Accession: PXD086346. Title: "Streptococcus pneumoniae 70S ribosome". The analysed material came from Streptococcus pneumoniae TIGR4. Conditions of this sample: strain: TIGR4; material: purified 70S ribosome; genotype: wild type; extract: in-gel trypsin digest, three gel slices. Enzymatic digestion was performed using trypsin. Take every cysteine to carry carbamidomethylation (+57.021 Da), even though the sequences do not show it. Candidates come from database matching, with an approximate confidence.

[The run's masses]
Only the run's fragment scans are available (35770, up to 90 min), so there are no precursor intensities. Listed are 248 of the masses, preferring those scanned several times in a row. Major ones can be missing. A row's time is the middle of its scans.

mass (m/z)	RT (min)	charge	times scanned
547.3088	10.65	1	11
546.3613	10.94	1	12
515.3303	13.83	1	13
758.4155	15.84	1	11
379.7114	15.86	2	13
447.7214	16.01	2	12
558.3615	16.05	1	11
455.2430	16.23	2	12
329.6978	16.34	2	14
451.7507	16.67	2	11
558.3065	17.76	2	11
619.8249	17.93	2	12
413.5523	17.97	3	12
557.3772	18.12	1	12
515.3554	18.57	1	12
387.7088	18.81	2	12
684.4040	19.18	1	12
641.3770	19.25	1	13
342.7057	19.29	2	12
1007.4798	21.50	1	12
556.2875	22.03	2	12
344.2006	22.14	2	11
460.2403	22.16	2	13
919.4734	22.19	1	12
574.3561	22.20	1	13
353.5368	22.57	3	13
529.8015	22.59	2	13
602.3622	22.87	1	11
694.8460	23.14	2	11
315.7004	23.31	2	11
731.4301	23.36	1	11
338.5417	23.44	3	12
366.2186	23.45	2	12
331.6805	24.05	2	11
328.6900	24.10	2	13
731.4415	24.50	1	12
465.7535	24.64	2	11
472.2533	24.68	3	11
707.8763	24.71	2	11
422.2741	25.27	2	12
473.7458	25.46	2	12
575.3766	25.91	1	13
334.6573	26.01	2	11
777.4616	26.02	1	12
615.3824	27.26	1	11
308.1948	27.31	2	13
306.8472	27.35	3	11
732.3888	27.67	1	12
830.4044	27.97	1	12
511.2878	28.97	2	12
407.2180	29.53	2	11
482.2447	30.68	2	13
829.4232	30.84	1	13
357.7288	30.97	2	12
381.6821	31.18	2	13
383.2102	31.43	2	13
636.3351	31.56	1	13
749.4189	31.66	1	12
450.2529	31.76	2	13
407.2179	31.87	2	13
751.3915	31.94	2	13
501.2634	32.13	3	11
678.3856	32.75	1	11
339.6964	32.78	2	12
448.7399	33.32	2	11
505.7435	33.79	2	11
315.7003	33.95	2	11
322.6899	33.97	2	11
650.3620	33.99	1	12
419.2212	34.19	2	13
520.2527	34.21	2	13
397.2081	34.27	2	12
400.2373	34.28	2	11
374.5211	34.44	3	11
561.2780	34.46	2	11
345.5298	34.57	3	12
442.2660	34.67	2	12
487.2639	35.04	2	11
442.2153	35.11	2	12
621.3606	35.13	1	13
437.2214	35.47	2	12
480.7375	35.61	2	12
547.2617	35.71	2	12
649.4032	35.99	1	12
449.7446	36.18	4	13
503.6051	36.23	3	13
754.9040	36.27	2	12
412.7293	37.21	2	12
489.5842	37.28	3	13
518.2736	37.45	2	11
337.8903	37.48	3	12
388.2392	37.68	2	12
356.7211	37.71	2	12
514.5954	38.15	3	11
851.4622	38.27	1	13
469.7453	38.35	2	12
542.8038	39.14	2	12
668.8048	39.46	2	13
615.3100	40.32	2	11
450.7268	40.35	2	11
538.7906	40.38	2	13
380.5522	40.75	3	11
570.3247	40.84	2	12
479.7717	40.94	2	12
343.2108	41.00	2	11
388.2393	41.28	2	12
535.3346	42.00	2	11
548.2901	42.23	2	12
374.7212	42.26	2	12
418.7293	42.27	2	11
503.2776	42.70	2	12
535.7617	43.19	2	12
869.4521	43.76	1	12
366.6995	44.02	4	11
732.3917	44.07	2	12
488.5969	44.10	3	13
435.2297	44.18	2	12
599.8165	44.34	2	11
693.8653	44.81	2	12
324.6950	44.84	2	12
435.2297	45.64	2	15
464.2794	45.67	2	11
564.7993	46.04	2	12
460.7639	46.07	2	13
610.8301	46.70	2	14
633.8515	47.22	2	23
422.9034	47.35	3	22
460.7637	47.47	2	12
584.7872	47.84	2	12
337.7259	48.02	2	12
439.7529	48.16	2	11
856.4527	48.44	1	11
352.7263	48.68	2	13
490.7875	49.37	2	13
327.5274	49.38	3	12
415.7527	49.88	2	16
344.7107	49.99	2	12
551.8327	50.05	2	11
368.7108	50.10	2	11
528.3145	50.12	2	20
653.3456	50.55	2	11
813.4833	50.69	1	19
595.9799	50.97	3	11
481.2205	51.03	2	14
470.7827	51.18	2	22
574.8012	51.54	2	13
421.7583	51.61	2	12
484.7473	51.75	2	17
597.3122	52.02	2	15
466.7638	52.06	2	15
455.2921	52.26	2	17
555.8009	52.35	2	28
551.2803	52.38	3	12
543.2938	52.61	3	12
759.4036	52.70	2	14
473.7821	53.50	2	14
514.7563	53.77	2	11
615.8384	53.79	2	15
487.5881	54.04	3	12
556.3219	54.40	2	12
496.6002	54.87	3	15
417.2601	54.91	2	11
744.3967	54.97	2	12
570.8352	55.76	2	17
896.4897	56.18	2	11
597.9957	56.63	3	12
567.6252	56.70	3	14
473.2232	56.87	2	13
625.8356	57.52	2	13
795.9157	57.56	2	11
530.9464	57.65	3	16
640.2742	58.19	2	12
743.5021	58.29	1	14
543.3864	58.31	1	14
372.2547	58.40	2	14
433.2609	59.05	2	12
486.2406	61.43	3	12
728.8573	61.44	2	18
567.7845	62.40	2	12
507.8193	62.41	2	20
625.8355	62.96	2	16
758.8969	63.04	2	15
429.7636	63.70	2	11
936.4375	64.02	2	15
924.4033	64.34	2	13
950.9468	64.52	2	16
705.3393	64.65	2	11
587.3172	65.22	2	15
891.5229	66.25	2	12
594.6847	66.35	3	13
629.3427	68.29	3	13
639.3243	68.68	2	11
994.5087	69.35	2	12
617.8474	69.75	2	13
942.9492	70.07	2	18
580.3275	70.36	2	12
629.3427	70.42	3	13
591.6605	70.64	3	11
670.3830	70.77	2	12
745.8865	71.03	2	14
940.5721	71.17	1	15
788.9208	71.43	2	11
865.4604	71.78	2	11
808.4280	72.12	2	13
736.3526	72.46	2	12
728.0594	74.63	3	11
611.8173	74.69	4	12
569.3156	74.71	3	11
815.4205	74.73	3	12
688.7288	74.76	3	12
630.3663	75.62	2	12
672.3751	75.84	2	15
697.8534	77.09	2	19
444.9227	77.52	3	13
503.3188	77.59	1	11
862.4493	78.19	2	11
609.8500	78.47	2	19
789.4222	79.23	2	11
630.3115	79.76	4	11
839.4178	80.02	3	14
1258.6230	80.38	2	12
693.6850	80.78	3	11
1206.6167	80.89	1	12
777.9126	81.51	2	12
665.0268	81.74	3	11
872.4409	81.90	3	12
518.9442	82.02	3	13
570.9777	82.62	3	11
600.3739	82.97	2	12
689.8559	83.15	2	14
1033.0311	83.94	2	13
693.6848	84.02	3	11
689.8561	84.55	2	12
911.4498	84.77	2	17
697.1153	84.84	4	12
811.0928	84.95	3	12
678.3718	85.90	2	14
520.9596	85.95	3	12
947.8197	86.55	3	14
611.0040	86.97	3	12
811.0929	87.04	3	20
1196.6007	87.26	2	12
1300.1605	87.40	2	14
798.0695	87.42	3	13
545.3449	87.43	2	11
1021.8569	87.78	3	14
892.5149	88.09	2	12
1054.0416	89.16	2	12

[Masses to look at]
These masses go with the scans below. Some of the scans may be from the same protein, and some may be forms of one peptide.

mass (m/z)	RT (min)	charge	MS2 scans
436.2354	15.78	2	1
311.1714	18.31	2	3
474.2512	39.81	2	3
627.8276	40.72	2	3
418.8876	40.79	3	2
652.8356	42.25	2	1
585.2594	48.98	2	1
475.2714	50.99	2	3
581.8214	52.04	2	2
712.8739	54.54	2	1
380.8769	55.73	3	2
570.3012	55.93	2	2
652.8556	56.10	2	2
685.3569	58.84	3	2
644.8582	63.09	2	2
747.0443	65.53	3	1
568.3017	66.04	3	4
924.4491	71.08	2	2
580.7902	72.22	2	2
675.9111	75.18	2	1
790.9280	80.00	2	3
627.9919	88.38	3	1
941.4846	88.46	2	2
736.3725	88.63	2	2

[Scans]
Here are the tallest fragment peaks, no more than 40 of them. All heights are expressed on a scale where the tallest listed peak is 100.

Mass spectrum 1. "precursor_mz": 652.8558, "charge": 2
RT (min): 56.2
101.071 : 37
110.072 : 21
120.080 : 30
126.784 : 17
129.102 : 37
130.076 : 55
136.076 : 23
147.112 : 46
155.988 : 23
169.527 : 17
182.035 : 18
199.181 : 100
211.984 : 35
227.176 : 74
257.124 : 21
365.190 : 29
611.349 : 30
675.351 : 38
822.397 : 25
Candidate: LLQQFPNVAM[+15.9949]K
Probability correct: 90%
Source protein: Protein DltD (dltD, A0A0H2US53)
Matched peaks: imm(Q) at 101.071, imm(F) at 120.080, y1-H2O at 129.102, y1 at 147.112, a2 at 199.181, b2 at 227.176, int(QQ) at 257.124, y3 at 365.190, y6-CH4SO at 611.349, y6 at 675.351

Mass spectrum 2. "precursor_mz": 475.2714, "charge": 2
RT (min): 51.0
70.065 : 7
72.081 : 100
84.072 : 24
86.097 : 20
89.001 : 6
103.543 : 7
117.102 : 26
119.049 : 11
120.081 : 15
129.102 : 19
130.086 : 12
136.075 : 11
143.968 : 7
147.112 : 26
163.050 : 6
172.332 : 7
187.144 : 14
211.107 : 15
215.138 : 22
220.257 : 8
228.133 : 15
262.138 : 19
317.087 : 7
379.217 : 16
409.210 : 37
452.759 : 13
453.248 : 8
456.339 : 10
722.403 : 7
Candidate: VQTLVFDK
Probability correct: 65%
Other contenders: VQTIVFDK - 25%
These differ only by I and L, which have the same mass.
Source protein: P-type Cu(+) transporter (ctpA, A0A4J2BPE0)
Matched peaks (best match): imm(V) at 72.081, imm(L/I) at 86.097, imm(F) at 120.081, y1-H2O at 129.102, y1-NH3 at 130.086, y1 at 147.112, int(TL-CO) at 187.144, b2-NH3 at 211.107, int(TL) at 215.138, b2 at 228.133, y2 at 262.138, y3 at 409.210, y6 at 722.403

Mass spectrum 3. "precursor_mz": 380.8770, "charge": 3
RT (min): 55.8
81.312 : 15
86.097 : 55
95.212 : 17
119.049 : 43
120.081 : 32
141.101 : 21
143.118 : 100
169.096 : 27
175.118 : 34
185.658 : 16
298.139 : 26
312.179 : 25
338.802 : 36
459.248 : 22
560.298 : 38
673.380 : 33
Candidate: GIPAEITFHR
Probability correct: 99%
Source protein: P-type Cu(+) transporter (ctpA, A0A4J2BPE0)
Matched peaks: imm(L/I) at 86.097, imm(F) at 120.081, int(PA-CO) at 141.101, a2 at 143.118, int(PA) at 169.096, y1 at 175.118, int(PAE) at 298.139, y2 at 312.179, y3 at 459.248, y4 at 560.298, y5 at 673.380

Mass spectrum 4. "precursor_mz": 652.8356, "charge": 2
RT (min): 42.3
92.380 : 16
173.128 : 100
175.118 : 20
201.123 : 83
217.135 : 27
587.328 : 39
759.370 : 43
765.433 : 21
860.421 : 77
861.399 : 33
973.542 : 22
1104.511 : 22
Candidate: TVMLTGDNAGVAR
Probability correct: 90%
Source protein: P-type Cu(+) transporter (ctpA, A0A4J2BPE0)
Matched peaks: a2 at 173.128, y1 at 175.118, b2 at 201.123, y6 at 587.328, y8 at 759.370, y9 at 860.421

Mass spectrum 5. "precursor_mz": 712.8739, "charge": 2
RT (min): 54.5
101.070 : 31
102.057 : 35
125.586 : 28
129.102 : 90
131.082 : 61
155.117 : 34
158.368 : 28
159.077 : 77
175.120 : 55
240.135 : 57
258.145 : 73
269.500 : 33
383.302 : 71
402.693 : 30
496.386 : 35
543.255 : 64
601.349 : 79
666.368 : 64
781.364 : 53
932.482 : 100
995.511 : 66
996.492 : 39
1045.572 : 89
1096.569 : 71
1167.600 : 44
Candidate: SAVATTIDSFKER
Probability correct: 99%
Source protein: Protein DltD (dltD, A0A0H2US53)
Matched peaks: imm(E) at 102.057, a2 at 131.082, b2 at 159.077, y1 at 175.120, b3-H2O at 240.135, b3 at 258.145, y5 at 666.368, y8 at 995.511, y9 at 1096.569, y10 at 1167.600

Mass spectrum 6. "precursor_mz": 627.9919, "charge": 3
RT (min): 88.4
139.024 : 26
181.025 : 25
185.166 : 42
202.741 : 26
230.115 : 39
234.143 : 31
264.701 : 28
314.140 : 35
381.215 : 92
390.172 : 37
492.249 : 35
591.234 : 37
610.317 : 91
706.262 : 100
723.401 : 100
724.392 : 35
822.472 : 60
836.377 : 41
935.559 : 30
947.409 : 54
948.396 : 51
Candidate: SPEYNDLQLVLTQFSK
Probability correct: 99%
Source protein: Protein DltD (dltD, A0A0H2US53)
Matched peaks: int(TQ) at 230.115, y2 at 234.143, b3 at 314.140, y3 at 381.215, y4-NH3 at 492.249, b5 at 591.234, y5 at 610.317, b6 at 706.262, y6 at 723.401, y7 at 822.472, y8 at 935.559, b8 at 947.409

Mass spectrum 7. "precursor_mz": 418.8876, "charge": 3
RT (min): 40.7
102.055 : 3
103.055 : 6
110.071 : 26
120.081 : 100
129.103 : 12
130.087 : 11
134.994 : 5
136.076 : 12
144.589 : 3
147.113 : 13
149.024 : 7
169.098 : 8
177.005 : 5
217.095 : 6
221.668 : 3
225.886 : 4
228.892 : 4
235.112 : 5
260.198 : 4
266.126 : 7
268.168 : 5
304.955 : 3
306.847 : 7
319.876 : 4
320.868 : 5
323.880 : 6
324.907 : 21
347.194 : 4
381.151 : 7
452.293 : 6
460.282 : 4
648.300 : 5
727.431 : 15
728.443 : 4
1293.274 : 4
Candidate: FDGAHPAVLAEK
Probability correct: 90%
Source protein: Protein DltD (dltD, A0A0H2US53)
Matched peaks: imm(E) at 102.055, imm(H) at 110.071, imm(F) at 120.081, y1-H2O at 129.103, y1-NH3 at 130.087, y1 at 147.113, int(PA) at 169.098, a2 at 235.112, int(GAH) at 266.126, int(PAV) at 268.168, y3 at 347.194, int(DGAH) at 381.151, y4 at 460.282, y7 at 727.431

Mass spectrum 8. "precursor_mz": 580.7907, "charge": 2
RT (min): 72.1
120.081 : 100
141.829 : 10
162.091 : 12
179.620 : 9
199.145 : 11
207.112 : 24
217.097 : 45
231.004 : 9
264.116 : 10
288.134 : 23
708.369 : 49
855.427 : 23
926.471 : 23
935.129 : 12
Candidate: FSAFGFESIR
Probability correct: 90%
Source protein: Transketolase, N-terminal subunit (SP_2128, A0A0H2US62)
Matched peaks: imm(F) at 120.081, a2 at 207.112, b2-H2O at 217.097, b3-H2O at 288.134, y6 at 708.369, y7 at 855.427, y8 at 926.471

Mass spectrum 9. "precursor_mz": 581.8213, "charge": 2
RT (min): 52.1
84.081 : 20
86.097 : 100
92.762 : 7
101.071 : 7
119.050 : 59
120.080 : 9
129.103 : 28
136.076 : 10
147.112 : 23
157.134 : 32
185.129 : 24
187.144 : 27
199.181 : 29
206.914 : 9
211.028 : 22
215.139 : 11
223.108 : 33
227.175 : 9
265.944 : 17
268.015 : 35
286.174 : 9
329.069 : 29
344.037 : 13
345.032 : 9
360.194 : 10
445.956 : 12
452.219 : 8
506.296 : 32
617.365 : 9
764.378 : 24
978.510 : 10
Candidate: IATIEEPYVK
Probability correct: 99%
Source protein: Elongation factor 4 (lepA, Q97QK5)
Matched peaks: imm(K-NH3) at 84.081, imm(L/I) at 86.097, y1-H2O at 129.103, imm(Y) at 136.076, y1 at 147.112, a2 at 157.134, b2 at 185.129, b3 at 286.174, y4 at 506.296, y6 at 764.378, y8 at 978.510

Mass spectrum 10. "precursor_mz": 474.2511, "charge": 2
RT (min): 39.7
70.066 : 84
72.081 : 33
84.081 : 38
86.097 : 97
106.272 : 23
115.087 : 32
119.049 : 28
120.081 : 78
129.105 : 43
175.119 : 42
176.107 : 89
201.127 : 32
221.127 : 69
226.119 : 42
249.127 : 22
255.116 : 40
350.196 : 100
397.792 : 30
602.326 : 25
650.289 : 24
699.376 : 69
Candidate: FTPQELGR
Probability correct: 90%
Source protein: P-type Cu(+) transporter (ctpA, A0A4J2BPE0)
Matched peaks: imm(P) at 70.066, imm(L/I) at 86.097, imm(F) at 120.081, y1 at 175.119, a2 at 221.127, int(PQ) at 226.119, b2 at 249.127, y6++ at 350.196, y5 at 602.326, y6 at 699.376

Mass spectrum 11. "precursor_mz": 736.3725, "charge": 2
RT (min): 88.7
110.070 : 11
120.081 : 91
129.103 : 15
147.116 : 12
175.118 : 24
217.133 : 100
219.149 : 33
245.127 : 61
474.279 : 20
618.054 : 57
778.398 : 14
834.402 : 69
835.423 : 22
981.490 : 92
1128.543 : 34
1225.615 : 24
Candidate: FVPFFGSSEWLR
Probability correct: 99%
Source protein: Protein DltD (dltD, A0A0H2US53)
Matched peaks: imm(F) at 120.081, y1 at 175.118, int(PF-CO) at 217.133, a2 at 219.149, int(PF) at 245.127, y3 at 474.279, y7 at 834.402, y8 at 981.490, y9 at 1128.543, y10 at 1225.615

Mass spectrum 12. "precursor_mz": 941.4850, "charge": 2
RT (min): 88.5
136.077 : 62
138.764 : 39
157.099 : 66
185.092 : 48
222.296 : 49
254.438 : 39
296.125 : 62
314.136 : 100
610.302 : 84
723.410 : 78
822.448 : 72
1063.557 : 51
Candidate: SPEYNDLQLVLTQFSK
Probability correct: 60%
Other contenders: something else - 40%
Source protein: Protein DltD (dltD, A0A0H2US53), if the peptide is right
Matched peaks: imm(Y) at 136.077, a2 at 157.099, b2 at 185.092, b3-H2O at 296.125, b3 at 314.136, y6 at 723.410

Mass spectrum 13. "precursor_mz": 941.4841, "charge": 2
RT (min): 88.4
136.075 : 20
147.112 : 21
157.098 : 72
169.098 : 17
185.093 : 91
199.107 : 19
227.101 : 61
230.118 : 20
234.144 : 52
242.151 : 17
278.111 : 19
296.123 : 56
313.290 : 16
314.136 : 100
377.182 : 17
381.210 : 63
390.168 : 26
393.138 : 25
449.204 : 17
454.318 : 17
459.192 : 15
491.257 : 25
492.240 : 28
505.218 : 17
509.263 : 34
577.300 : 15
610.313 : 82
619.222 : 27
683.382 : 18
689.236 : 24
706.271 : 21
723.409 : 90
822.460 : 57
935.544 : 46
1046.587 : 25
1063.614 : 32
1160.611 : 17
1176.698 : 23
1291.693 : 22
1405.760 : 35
Same neutral mass as scan 6, in a different charge state and at about the same time. Recurring here: scan 6's b3, b6, y2, y3, y5, y6, y7 and y8.
Candidate: SPEYNDLQLVLTQFSK
Probability correct: 99%
Source protein: Protein DltD (dltD, A0A0H2US53)
Matched peaks: imm(Y) at 136.075, y1 at 147.112, a2 at 157.098, b2 at 185.093, int(PE-CO) at 199.107, int(PE) at 227.101, y2 at 234.144, int(LQ) at 242.151, int(YN) at 278.111, b3-H2O at 296.123, b3 at 314.136, int(TQF) at 377.182, y3 at 381.210, int(YND) at 393.138, b4-H2O at 459.192, y4-H2O at 491.257, y4-NH3 at 492.240, y4 at 509.263, y5 at 610.313, b6-NH3 at 689.236, b6 at 706.271, y6 at 723.409, y7 at 822.460, y8 at 935.544, y9-NH3 at 1046.587, y9 at 1063.614, y10 at 1176.698, y12 at 1405.760

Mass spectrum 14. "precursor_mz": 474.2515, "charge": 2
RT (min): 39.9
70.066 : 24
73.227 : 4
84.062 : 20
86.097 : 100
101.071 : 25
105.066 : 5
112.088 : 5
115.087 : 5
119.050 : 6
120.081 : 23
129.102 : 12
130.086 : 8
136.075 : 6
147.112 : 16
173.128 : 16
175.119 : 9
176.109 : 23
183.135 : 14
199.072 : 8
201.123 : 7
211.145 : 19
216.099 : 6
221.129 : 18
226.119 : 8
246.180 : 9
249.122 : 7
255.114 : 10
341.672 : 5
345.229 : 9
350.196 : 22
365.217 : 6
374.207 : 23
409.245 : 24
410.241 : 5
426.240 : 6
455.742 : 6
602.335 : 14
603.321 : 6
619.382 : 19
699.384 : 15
The same precursor as scan 10 and at about the same time. Shared peaks include scan 10's b2, y1, y5, y6 and y6++.
Candidate: FTPQELGR
Probability correct: 90%
Source protein: P-type Cu(+) transporter (ctpA, A0A4J2BPE0)
Matched peaks: imm(P) at 70.066, imm(L/I) at 86.097, imm(Q) at 101.071, imm(R-NH3) at 112.088, imm(F) at 120.081, y1 at 175.119, a2 at 221.129, int(PQ) at 226.119, b2 at 249.122, y3 at 345.229, y6++ at 350.196, y5 at 602.335, y6 at 699.384

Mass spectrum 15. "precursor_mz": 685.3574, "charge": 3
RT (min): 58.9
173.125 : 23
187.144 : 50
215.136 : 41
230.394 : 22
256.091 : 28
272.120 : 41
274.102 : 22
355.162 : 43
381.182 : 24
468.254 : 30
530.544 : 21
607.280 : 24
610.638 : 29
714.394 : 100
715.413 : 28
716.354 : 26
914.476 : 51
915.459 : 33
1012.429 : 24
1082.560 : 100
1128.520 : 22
Candidate: VGDTVTLATNPAAEPLHGYK
Probability correct: 60%
Other contenders: something else - 40%
Source protein: Elongation factor 4 (lepA, Q97QK5), if the peptide is right
Matched peaks: int(GDT-H2O) at 256.091, b3 at 272.120, int(GDT) at 274.102, b4-H2O at 355.162, y6 at 714.394, y8 at 914.476, y10 at 1082.560

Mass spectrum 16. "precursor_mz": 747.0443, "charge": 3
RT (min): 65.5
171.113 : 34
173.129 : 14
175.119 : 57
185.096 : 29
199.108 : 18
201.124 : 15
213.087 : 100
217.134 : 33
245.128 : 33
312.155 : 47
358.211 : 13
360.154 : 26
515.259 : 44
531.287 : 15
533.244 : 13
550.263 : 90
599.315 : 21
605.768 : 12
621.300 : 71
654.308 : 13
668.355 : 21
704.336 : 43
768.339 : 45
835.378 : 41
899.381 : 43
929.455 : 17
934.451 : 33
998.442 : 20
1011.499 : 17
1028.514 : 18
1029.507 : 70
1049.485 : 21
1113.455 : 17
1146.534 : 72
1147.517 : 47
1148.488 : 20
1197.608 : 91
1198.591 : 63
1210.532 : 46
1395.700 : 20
Candidate: AVDPFLSNPTPAPTYHLNER
Probability correct: 90%
Source protein: Protein DltD (dltD, A0A0H2US53)
Matched peaks: b2 at 171.113, y1 at 175.119, int(VDP) at 312.155, int(PFL) at 358.211, int(DPF) at 360.154, y8++ at 515.259, y4 at 531.287, y5 at 668.355, y8-H2O at 1011.499, y8 at 1029.507, y10 at 1197.608, y12 at 1395.700
Apparently also in the isolation window: LSLDNQSGNVPDVMM[+15.9949]APYDR/3 at m/z 746.68, with b2 at 201.124, y4 at 550.263, y5 at 621.300, y6 at 768.339, y7 at 899.381, y8 at 998.442

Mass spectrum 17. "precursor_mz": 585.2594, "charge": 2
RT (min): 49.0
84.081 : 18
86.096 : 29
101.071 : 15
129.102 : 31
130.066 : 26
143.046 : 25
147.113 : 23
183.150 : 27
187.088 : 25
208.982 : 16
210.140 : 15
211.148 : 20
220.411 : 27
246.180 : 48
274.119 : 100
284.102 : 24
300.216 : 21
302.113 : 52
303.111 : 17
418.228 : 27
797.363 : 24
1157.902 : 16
Candidate: DWATYDGDVK
Probability correct: 99%
Source protein: Protein DltD (dltD, A0A0H2US53)
Matched peaks: imm(K-NH3) at 84.081, y1-H2O at 129.102, y1 at 147.113, y2 at 246.180, a2 at 274.119, b2-H2O at 284.102, b2 at 302.113, y4 at 418.228, y7 at 797.363

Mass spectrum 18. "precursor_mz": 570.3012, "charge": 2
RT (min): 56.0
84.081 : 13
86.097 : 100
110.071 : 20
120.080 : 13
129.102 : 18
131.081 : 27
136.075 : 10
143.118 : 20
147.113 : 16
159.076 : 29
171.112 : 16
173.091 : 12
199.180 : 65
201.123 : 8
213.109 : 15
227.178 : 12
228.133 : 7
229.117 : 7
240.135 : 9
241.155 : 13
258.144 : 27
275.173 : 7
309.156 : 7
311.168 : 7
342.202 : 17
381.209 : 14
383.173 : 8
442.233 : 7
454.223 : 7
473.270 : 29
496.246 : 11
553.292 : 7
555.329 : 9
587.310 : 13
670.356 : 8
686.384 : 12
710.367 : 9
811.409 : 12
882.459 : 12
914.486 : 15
Against scan 5, this peptide measures about 285.15 Da lighter. Shared peaks include scan 5's b2 and b3. Shifted by that mass: scan 5's y8 to 710.367 (y6 here), y9 to 811.409 (y7 here), y10 to 882.459 (y8 here).
Candidate: SAVATTIDSFK
Probability correct: 99%
Source protein: Protein DltD (dltD, A0A0H2US53)
Matched peaks: imm(K-NH3) at 84.081, imm(L/I) at 86.097, imm(F) at 120.080, y1-H2O at 129.102, a2 at 131.081, int(AV-CO) at 143.118, y1 at 147.113, b2 at 159.076, int(AV) at 171.112, int(AT) at 173.091, int(ID-CO) at 201.123, int(ID) at 229.117, b3-H2O at 240.135, b3 at 258.144, b4-H2O at 311.168, y3 at 381.209, y4 at 496.246, y6 at 710.367, y7 at 811.409, y8 at 882.459
Apparently also in the isolation window: LIDIVNPTQK/2 at m/z 570.83, with y2 at 275.173, b3 at 342.202, y4 at 473.270, y5 at 587.310, y6 at 686.384, y8 at 914.486

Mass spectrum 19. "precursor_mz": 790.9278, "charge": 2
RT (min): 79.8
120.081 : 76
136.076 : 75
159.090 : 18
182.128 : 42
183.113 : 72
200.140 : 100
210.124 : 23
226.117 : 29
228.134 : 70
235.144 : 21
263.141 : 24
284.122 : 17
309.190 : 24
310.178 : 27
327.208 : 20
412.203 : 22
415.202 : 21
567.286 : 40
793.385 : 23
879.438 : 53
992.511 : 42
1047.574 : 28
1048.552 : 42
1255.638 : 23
Candidate: QVVYVISPQWFSK
Probability correct: 90%
Source protein: Protein DltD (dltD, A0A0H2US53)
Matched peaks: imm(F) at 120.081, imm(Y) at 136.076, imm(W) at 159.090, a2 at 200.140, b2-H2O at 210.124, int(PQ) at 226.117, b2 at 228.134, int(VY-CO) at 235.144, int(VY) at 263.141, b3-H2O at 309.190, b3-NH3 at 310.178, b3 at 327.208, y4 at 567.286, y7 at 879.438, y8 at 992.511

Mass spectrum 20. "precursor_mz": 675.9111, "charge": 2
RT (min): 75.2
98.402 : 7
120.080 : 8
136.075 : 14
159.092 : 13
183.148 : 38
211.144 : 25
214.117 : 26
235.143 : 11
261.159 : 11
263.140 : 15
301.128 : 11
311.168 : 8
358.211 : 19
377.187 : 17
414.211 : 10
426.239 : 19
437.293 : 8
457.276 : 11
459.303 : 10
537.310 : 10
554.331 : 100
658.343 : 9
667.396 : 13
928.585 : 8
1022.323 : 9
Candidate: VNPIFIIPPVNK
Probability correct: 90%
Source protein: Protein DltD (dltD, A0A0H2US53)
Matched peaks: imm(F) at 120.080, int(PI-CO) at 183.148, int(PI) at 211.144, b2 at 214.117, y2 at 261.159, b3 at 311.168, int(PIF) at 358.211, y4 at 457.276, y5-NH3 at 537.310, y5 at 554.331, p-NH3++ at 667.396

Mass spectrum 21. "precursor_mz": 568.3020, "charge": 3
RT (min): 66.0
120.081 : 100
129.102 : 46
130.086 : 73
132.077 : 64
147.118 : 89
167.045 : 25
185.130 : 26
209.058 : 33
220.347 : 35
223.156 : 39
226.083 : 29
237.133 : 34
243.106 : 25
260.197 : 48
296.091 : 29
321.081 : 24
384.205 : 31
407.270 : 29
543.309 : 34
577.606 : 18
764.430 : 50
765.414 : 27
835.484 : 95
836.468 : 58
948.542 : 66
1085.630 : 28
Candidate: NQEFVHIATQQFIK
Probability correct: 90%
Source protein: Uncharacterized protein (SP_0184, A0A0H2UN91)
Matched peaks: imm(F) at 120.081, y1-H2O at 129.102, y1-NH3 at 130.086, int(IA) at 185.130, b2-NH3 at 226.083, int(VH) at 237.133, b2 at 243.106, y2 at 260.197, int(FVH) at 384.205, y3 at 407.270, y9++ at 543.309, y6 at 764.430, y8 at 948.542, y9 at 1085.630

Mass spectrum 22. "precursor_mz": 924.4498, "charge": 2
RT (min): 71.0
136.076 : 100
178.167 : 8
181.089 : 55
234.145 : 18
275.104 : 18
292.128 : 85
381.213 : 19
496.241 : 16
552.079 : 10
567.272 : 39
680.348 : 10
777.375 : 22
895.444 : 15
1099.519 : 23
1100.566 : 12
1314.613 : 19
Candidate: YQLESQGFTNIADFSK
Probability correct: 90%
Source protein: Protein DltD (dltD, A0A0H2US53)
Matched peaks: imm(Y) at 136.076, y2 at 234.145, b2-NH3 at 275.104, b2 at 292.128, y3 at 381.213, y4 at 496.241, y5 at 567.272, y7-NH3 at 777.375, y8 at 895.444, y12 at 1314.613

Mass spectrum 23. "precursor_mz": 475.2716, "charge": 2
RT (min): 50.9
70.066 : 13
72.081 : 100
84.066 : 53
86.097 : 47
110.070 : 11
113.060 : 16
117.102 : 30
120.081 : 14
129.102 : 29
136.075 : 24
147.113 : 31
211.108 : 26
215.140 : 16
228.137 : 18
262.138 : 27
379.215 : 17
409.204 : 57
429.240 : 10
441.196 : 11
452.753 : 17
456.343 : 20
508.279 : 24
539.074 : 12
Candidate: VQTLVFDK
Probability correct: 70%
Other contenders: VQTIVFDK - 30%
These differ only by I and L, which have the same mass.
Source protein: P-type Cu(+) transporter (ctpA, A0A4J2BPE0)
Matched peaks (best match): imm(V) at 72.081, imm(L/I) at 86.097, imm(F) at 120.081, y1-H2O at 129.102, y1 at 147.113, b2-NH3 at 211.108, int(TL) at 215.140, b2 at 228.137, y2 at 262.138, y3 at 409.204, y4 at 508.279

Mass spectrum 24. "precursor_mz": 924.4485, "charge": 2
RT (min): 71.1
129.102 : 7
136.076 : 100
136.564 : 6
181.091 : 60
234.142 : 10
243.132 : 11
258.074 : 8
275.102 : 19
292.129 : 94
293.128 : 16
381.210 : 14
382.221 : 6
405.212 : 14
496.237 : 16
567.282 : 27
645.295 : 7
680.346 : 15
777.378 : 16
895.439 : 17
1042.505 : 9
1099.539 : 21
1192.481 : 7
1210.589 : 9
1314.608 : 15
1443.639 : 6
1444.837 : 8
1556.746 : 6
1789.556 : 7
Same precursor as scan 22 and at about the same time. Shared peaks include scan 22's b2, y2, y3, y4, y5, y8 and y12.
Candidate: YQLESQGFTNIADFSK
Probability correct: 99%
Source protein: Protein DltD (dltD, A0A0H2US53)
Matched peaks: y1-H2O at 129.102, imm(Y) at 136.076, y2 at 234.142, int(LE) at 243.132, b2-NH3 at 275.102, b2 at 292.129, y3 at 381.210, b3 at 405.212, y4 at 496.237, y5 at 567.282, y6 at 680.346, y7-NH3 at 777.378, y8 at 895.439, y9 at 1042.505, y10 at 1099.539, y11-NH3 at 1210.589, y12 at 1314.608, y13 at 1443.639, y14 at 1556.746

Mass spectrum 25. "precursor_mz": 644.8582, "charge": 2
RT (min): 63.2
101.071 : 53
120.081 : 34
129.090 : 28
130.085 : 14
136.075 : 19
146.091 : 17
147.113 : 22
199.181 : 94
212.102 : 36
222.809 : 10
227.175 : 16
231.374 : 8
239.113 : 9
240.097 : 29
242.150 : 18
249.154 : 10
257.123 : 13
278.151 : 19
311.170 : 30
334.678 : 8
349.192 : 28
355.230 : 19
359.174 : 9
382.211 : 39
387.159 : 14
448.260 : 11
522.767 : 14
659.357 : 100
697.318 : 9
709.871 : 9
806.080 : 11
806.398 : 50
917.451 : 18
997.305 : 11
Relative to scan 1, the neutral mass is about 16.00 Da lighter. Recurring here: that scan's b2 and y1. Shifted by that mass: that scan's y3 to 349.192, y6 to 659.357.
Candidate: LLQQFPNVAMK
Probability correct: 99%
Source protein: Protein DltD (dltD, A0A0H2US53)
Matched peaks: imm(Q) at 101.071, imm(F) at 120.081, y1-NH3 at 130.085, y1 at 147.113, a2 at 199.181, int(PN) at 212.102, b2 at 227.175, int(LQ) at 242.150, y2 at 278.151, int(PNV) at 311.170, y3 at 349.192, int(FPN) at 359.174, int(PNVA) at 382.211, y4 at 448.260, y6 at 659.357, y8-NH3 at 917.451

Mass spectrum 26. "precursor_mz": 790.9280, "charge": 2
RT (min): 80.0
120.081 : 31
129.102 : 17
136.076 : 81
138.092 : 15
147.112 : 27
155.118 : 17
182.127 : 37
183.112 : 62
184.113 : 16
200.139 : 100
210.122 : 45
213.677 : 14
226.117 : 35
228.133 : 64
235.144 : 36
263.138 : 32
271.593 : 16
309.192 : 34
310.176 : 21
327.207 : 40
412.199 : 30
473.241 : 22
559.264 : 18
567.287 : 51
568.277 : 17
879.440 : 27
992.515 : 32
The same precursor as scan 19 and at about the same time. The peaks in common include scan 19's b2, b3, y4, y7 and y8.
Candidate: QVVYVISPQWFSK
Probability correct: 99%
Source protein: Protein DltD (dltD, A0A0H2US53)
Matched peaks: imm(F) at 120.081, y1-H2O at 129.102, imm(Y) at 136.076, y1 at 147.112, a2 at 200.139, b2-H2O at 210.122, int(PQ) at 226.117, b2 at 228.133, int(VY-CO) at 235.144, int(VY) at 263.138, b3-H2O at 309.192, b3-NH3 at 310.176, b3 at 327.207, int(PQW) at 412.199, b4-NH3 at 473.241, int(PQWF) at 559.264, y4 at 567.287, y7 at 879.440, y8 at 992.515

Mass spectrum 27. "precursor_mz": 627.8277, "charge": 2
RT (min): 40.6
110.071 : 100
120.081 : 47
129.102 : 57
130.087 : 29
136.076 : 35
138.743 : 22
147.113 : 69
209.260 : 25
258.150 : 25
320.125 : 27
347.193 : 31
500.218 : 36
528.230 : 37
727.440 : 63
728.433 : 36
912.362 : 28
Same neutral mass as scan 7, in a different charge state and at about the same time. The peaks in common include that scan's y1, y3 and y7.
Candidate: FDGAHPAVLAEK
Probability correct: 90%
Source protein: Protein DltD (dltD, A0A0H2US53)
Matched peaks: imm(H) at 110.071, imm(F) at 120.081, y1-H2O at 129.102, y1-NH3 at 130.087, y1 at 147.113, y2-H2O at 258.150, b3 at 320.125, y3 at 347.193, b5 at 528.230, y7 at 727.440

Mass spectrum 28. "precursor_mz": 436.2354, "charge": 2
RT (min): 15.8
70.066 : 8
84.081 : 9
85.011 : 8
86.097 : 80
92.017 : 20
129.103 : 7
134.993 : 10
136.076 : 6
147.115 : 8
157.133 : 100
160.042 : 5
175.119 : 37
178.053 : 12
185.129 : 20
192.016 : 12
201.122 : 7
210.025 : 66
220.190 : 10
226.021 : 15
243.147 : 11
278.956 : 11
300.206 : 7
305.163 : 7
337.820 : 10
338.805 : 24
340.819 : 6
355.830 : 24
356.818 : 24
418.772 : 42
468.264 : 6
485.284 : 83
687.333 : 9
Candidate: ALSDPNVR
Probability correct: 85%
Other contenders: something else - 15%
Source protein: Protein DltD (dltD, A0A0H2US53)
Matched peaks: imm(P) at 70.066, imm(L/I) at 86.097, a2 at 157.133, y1 at 175.119, b2 at 185.129, int(LS) at 201.122, y4++ at 243.147, y4 at 485.284

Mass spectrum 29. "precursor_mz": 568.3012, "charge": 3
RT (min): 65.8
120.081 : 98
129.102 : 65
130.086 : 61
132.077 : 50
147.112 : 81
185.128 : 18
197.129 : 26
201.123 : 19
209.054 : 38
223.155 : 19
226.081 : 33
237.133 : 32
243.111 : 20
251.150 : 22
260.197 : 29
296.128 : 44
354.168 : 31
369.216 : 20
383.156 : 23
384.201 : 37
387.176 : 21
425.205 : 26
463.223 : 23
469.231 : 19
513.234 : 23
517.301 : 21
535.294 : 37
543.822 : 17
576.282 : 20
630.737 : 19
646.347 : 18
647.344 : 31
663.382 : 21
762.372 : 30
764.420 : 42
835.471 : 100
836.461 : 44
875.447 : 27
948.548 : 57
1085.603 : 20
Same precursor as scan 21 and at about the same time. Recurring here: scan 21's b2, y2, y6 and y8.
Candidate: NQEFVHIATQQFIK
Probability correct: 99%
Source protein: Uncharacterized protein (SP_0184, A0A0H2UN91)
Matched peaks: imm(F) at 120.081, y1-H2O at 129.102, y1-NH3 at 130.086, y1 at 147.112, int(IA) at 185.128, int(HI-CO) at 223.155, b2-NH3 at 226.081, int(VH) at 237.133, b2 at 243.111, int(HI) at 251.150, y2 at 260.197, int(FVH) at 384.201, b10-NH3++ at 576.282, y5-NH3 at 646.347, y5 at 663.382, y6 at 764.420, y7 at 835.471, y8 at 948.548, y9 at 1085.603

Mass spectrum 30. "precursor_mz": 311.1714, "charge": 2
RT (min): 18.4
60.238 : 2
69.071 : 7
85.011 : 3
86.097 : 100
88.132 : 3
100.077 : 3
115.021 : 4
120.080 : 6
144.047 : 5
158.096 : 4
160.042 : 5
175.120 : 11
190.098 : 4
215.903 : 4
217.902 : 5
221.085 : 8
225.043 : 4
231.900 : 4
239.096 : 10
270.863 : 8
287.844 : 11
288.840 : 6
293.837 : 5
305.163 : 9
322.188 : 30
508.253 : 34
Candidate: unidentified

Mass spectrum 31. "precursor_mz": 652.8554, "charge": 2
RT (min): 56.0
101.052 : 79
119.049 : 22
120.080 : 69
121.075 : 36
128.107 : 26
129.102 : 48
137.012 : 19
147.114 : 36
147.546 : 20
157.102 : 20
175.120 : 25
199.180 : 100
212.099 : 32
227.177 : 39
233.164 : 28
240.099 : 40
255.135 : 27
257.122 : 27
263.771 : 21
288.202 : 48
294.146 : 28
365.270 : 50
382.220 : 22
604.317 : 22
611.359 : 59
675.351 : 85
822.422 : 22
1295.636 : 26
The same precursor as scan 1 and at about the same time. The peaks in common include scan 1's b2, y1 and y6.
Candidate: LLQQFPNVAM[+15.9949]K
Probability correct: 99%
Source protein: Protein DltD (dltD, A0A0H2US53)
Matched peaks: imm(F) at 120.080, y1-H2O at 129.102, y1 at 147.114, a2 at 199.180, b2 at 227.177, y2 at 294.146, y6 at 675.351, y7 at 822.422

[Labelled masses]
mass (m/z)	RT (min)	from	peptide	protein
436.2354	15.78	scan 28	ALSDPNVR	dltD
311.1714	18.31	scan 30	unlabelled	-
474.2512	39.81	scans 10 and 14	FTPQELGR	ctpA
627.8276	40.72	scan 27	FDGAHPAVLAEK	dltD
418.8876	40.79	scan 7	FDGAHPAVLAEK	dltD
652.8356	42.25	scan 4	TVMLTGDNAGVAR	ctpA
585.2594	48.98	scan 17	DWATYDGDVK	dltD
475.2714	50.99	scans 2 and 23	VQTLVFDK (I or L uncertain)	ctpA
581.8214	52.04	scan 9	IATIEEPYVK	lepA
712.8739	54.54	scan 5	SAVATTIDSFKER	dltD
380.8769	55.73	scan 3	GIPAEITFHR	ctpA
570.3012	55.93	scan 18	SAVATTIDSFK	dltD
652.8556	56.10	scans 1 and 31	LLQQFPNVAM[+15.9949]K	dltD
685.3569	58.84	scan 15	VGDTVTLATNPAAEPLHGYK (uncertain)	lepA, if the peptide is right
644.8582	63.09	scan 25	LLQQFPNVAMK	dltD
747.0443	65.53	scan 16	AVDPFLSNPTPAPTYHLNER	dltD
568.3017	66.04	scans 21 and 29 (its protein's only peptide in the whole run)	NQEFVHIATQQFIK	Uncharacterized protein (A0A0H2UN91) (rests on one peptide)
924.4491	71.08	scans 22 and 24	YQLESQGFTNIADFSK	dltD
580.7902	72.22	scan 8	FSAFGFESIR	Transketolase, N-terminal subunit (A0A0H2US62)
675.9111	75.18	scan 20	VNPIFIIPPVNK	dltD
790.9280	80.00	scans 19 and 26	QVVYVISPQWFSK	dltD
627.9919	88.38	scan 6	SPEYNDLQLVLTQFSK	dltD
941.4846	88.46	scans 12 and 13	SPEYNDLQLVLTQFSK	dltD
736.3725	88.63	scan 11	FVPFFGSSEWLR	dltD

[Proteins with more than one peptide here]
- Scans 1, 5, 6, 7, 11, 13, 16, 17, 18, 19, 20, 22, 24, 25, 26, 27, 28 and 31: 12 peptides of Protein DltD (dltD, A0A0H2US53). These scans cover residues 34-46, 52-83, 118-130, 167-177, 289-304, 307-318, 340-355, 380-399 and 404-413 of its 416 residues. Scan 12 may belong here too.
- Scans 2, 3, 4, 10, 14 and 23: 4 peptides of P-type Cu(+) transporter (ctpA, A0A4J2BPE0). These scans cover residues 34-43, 74-81, 436-443 and 585-597 of its 747 residues.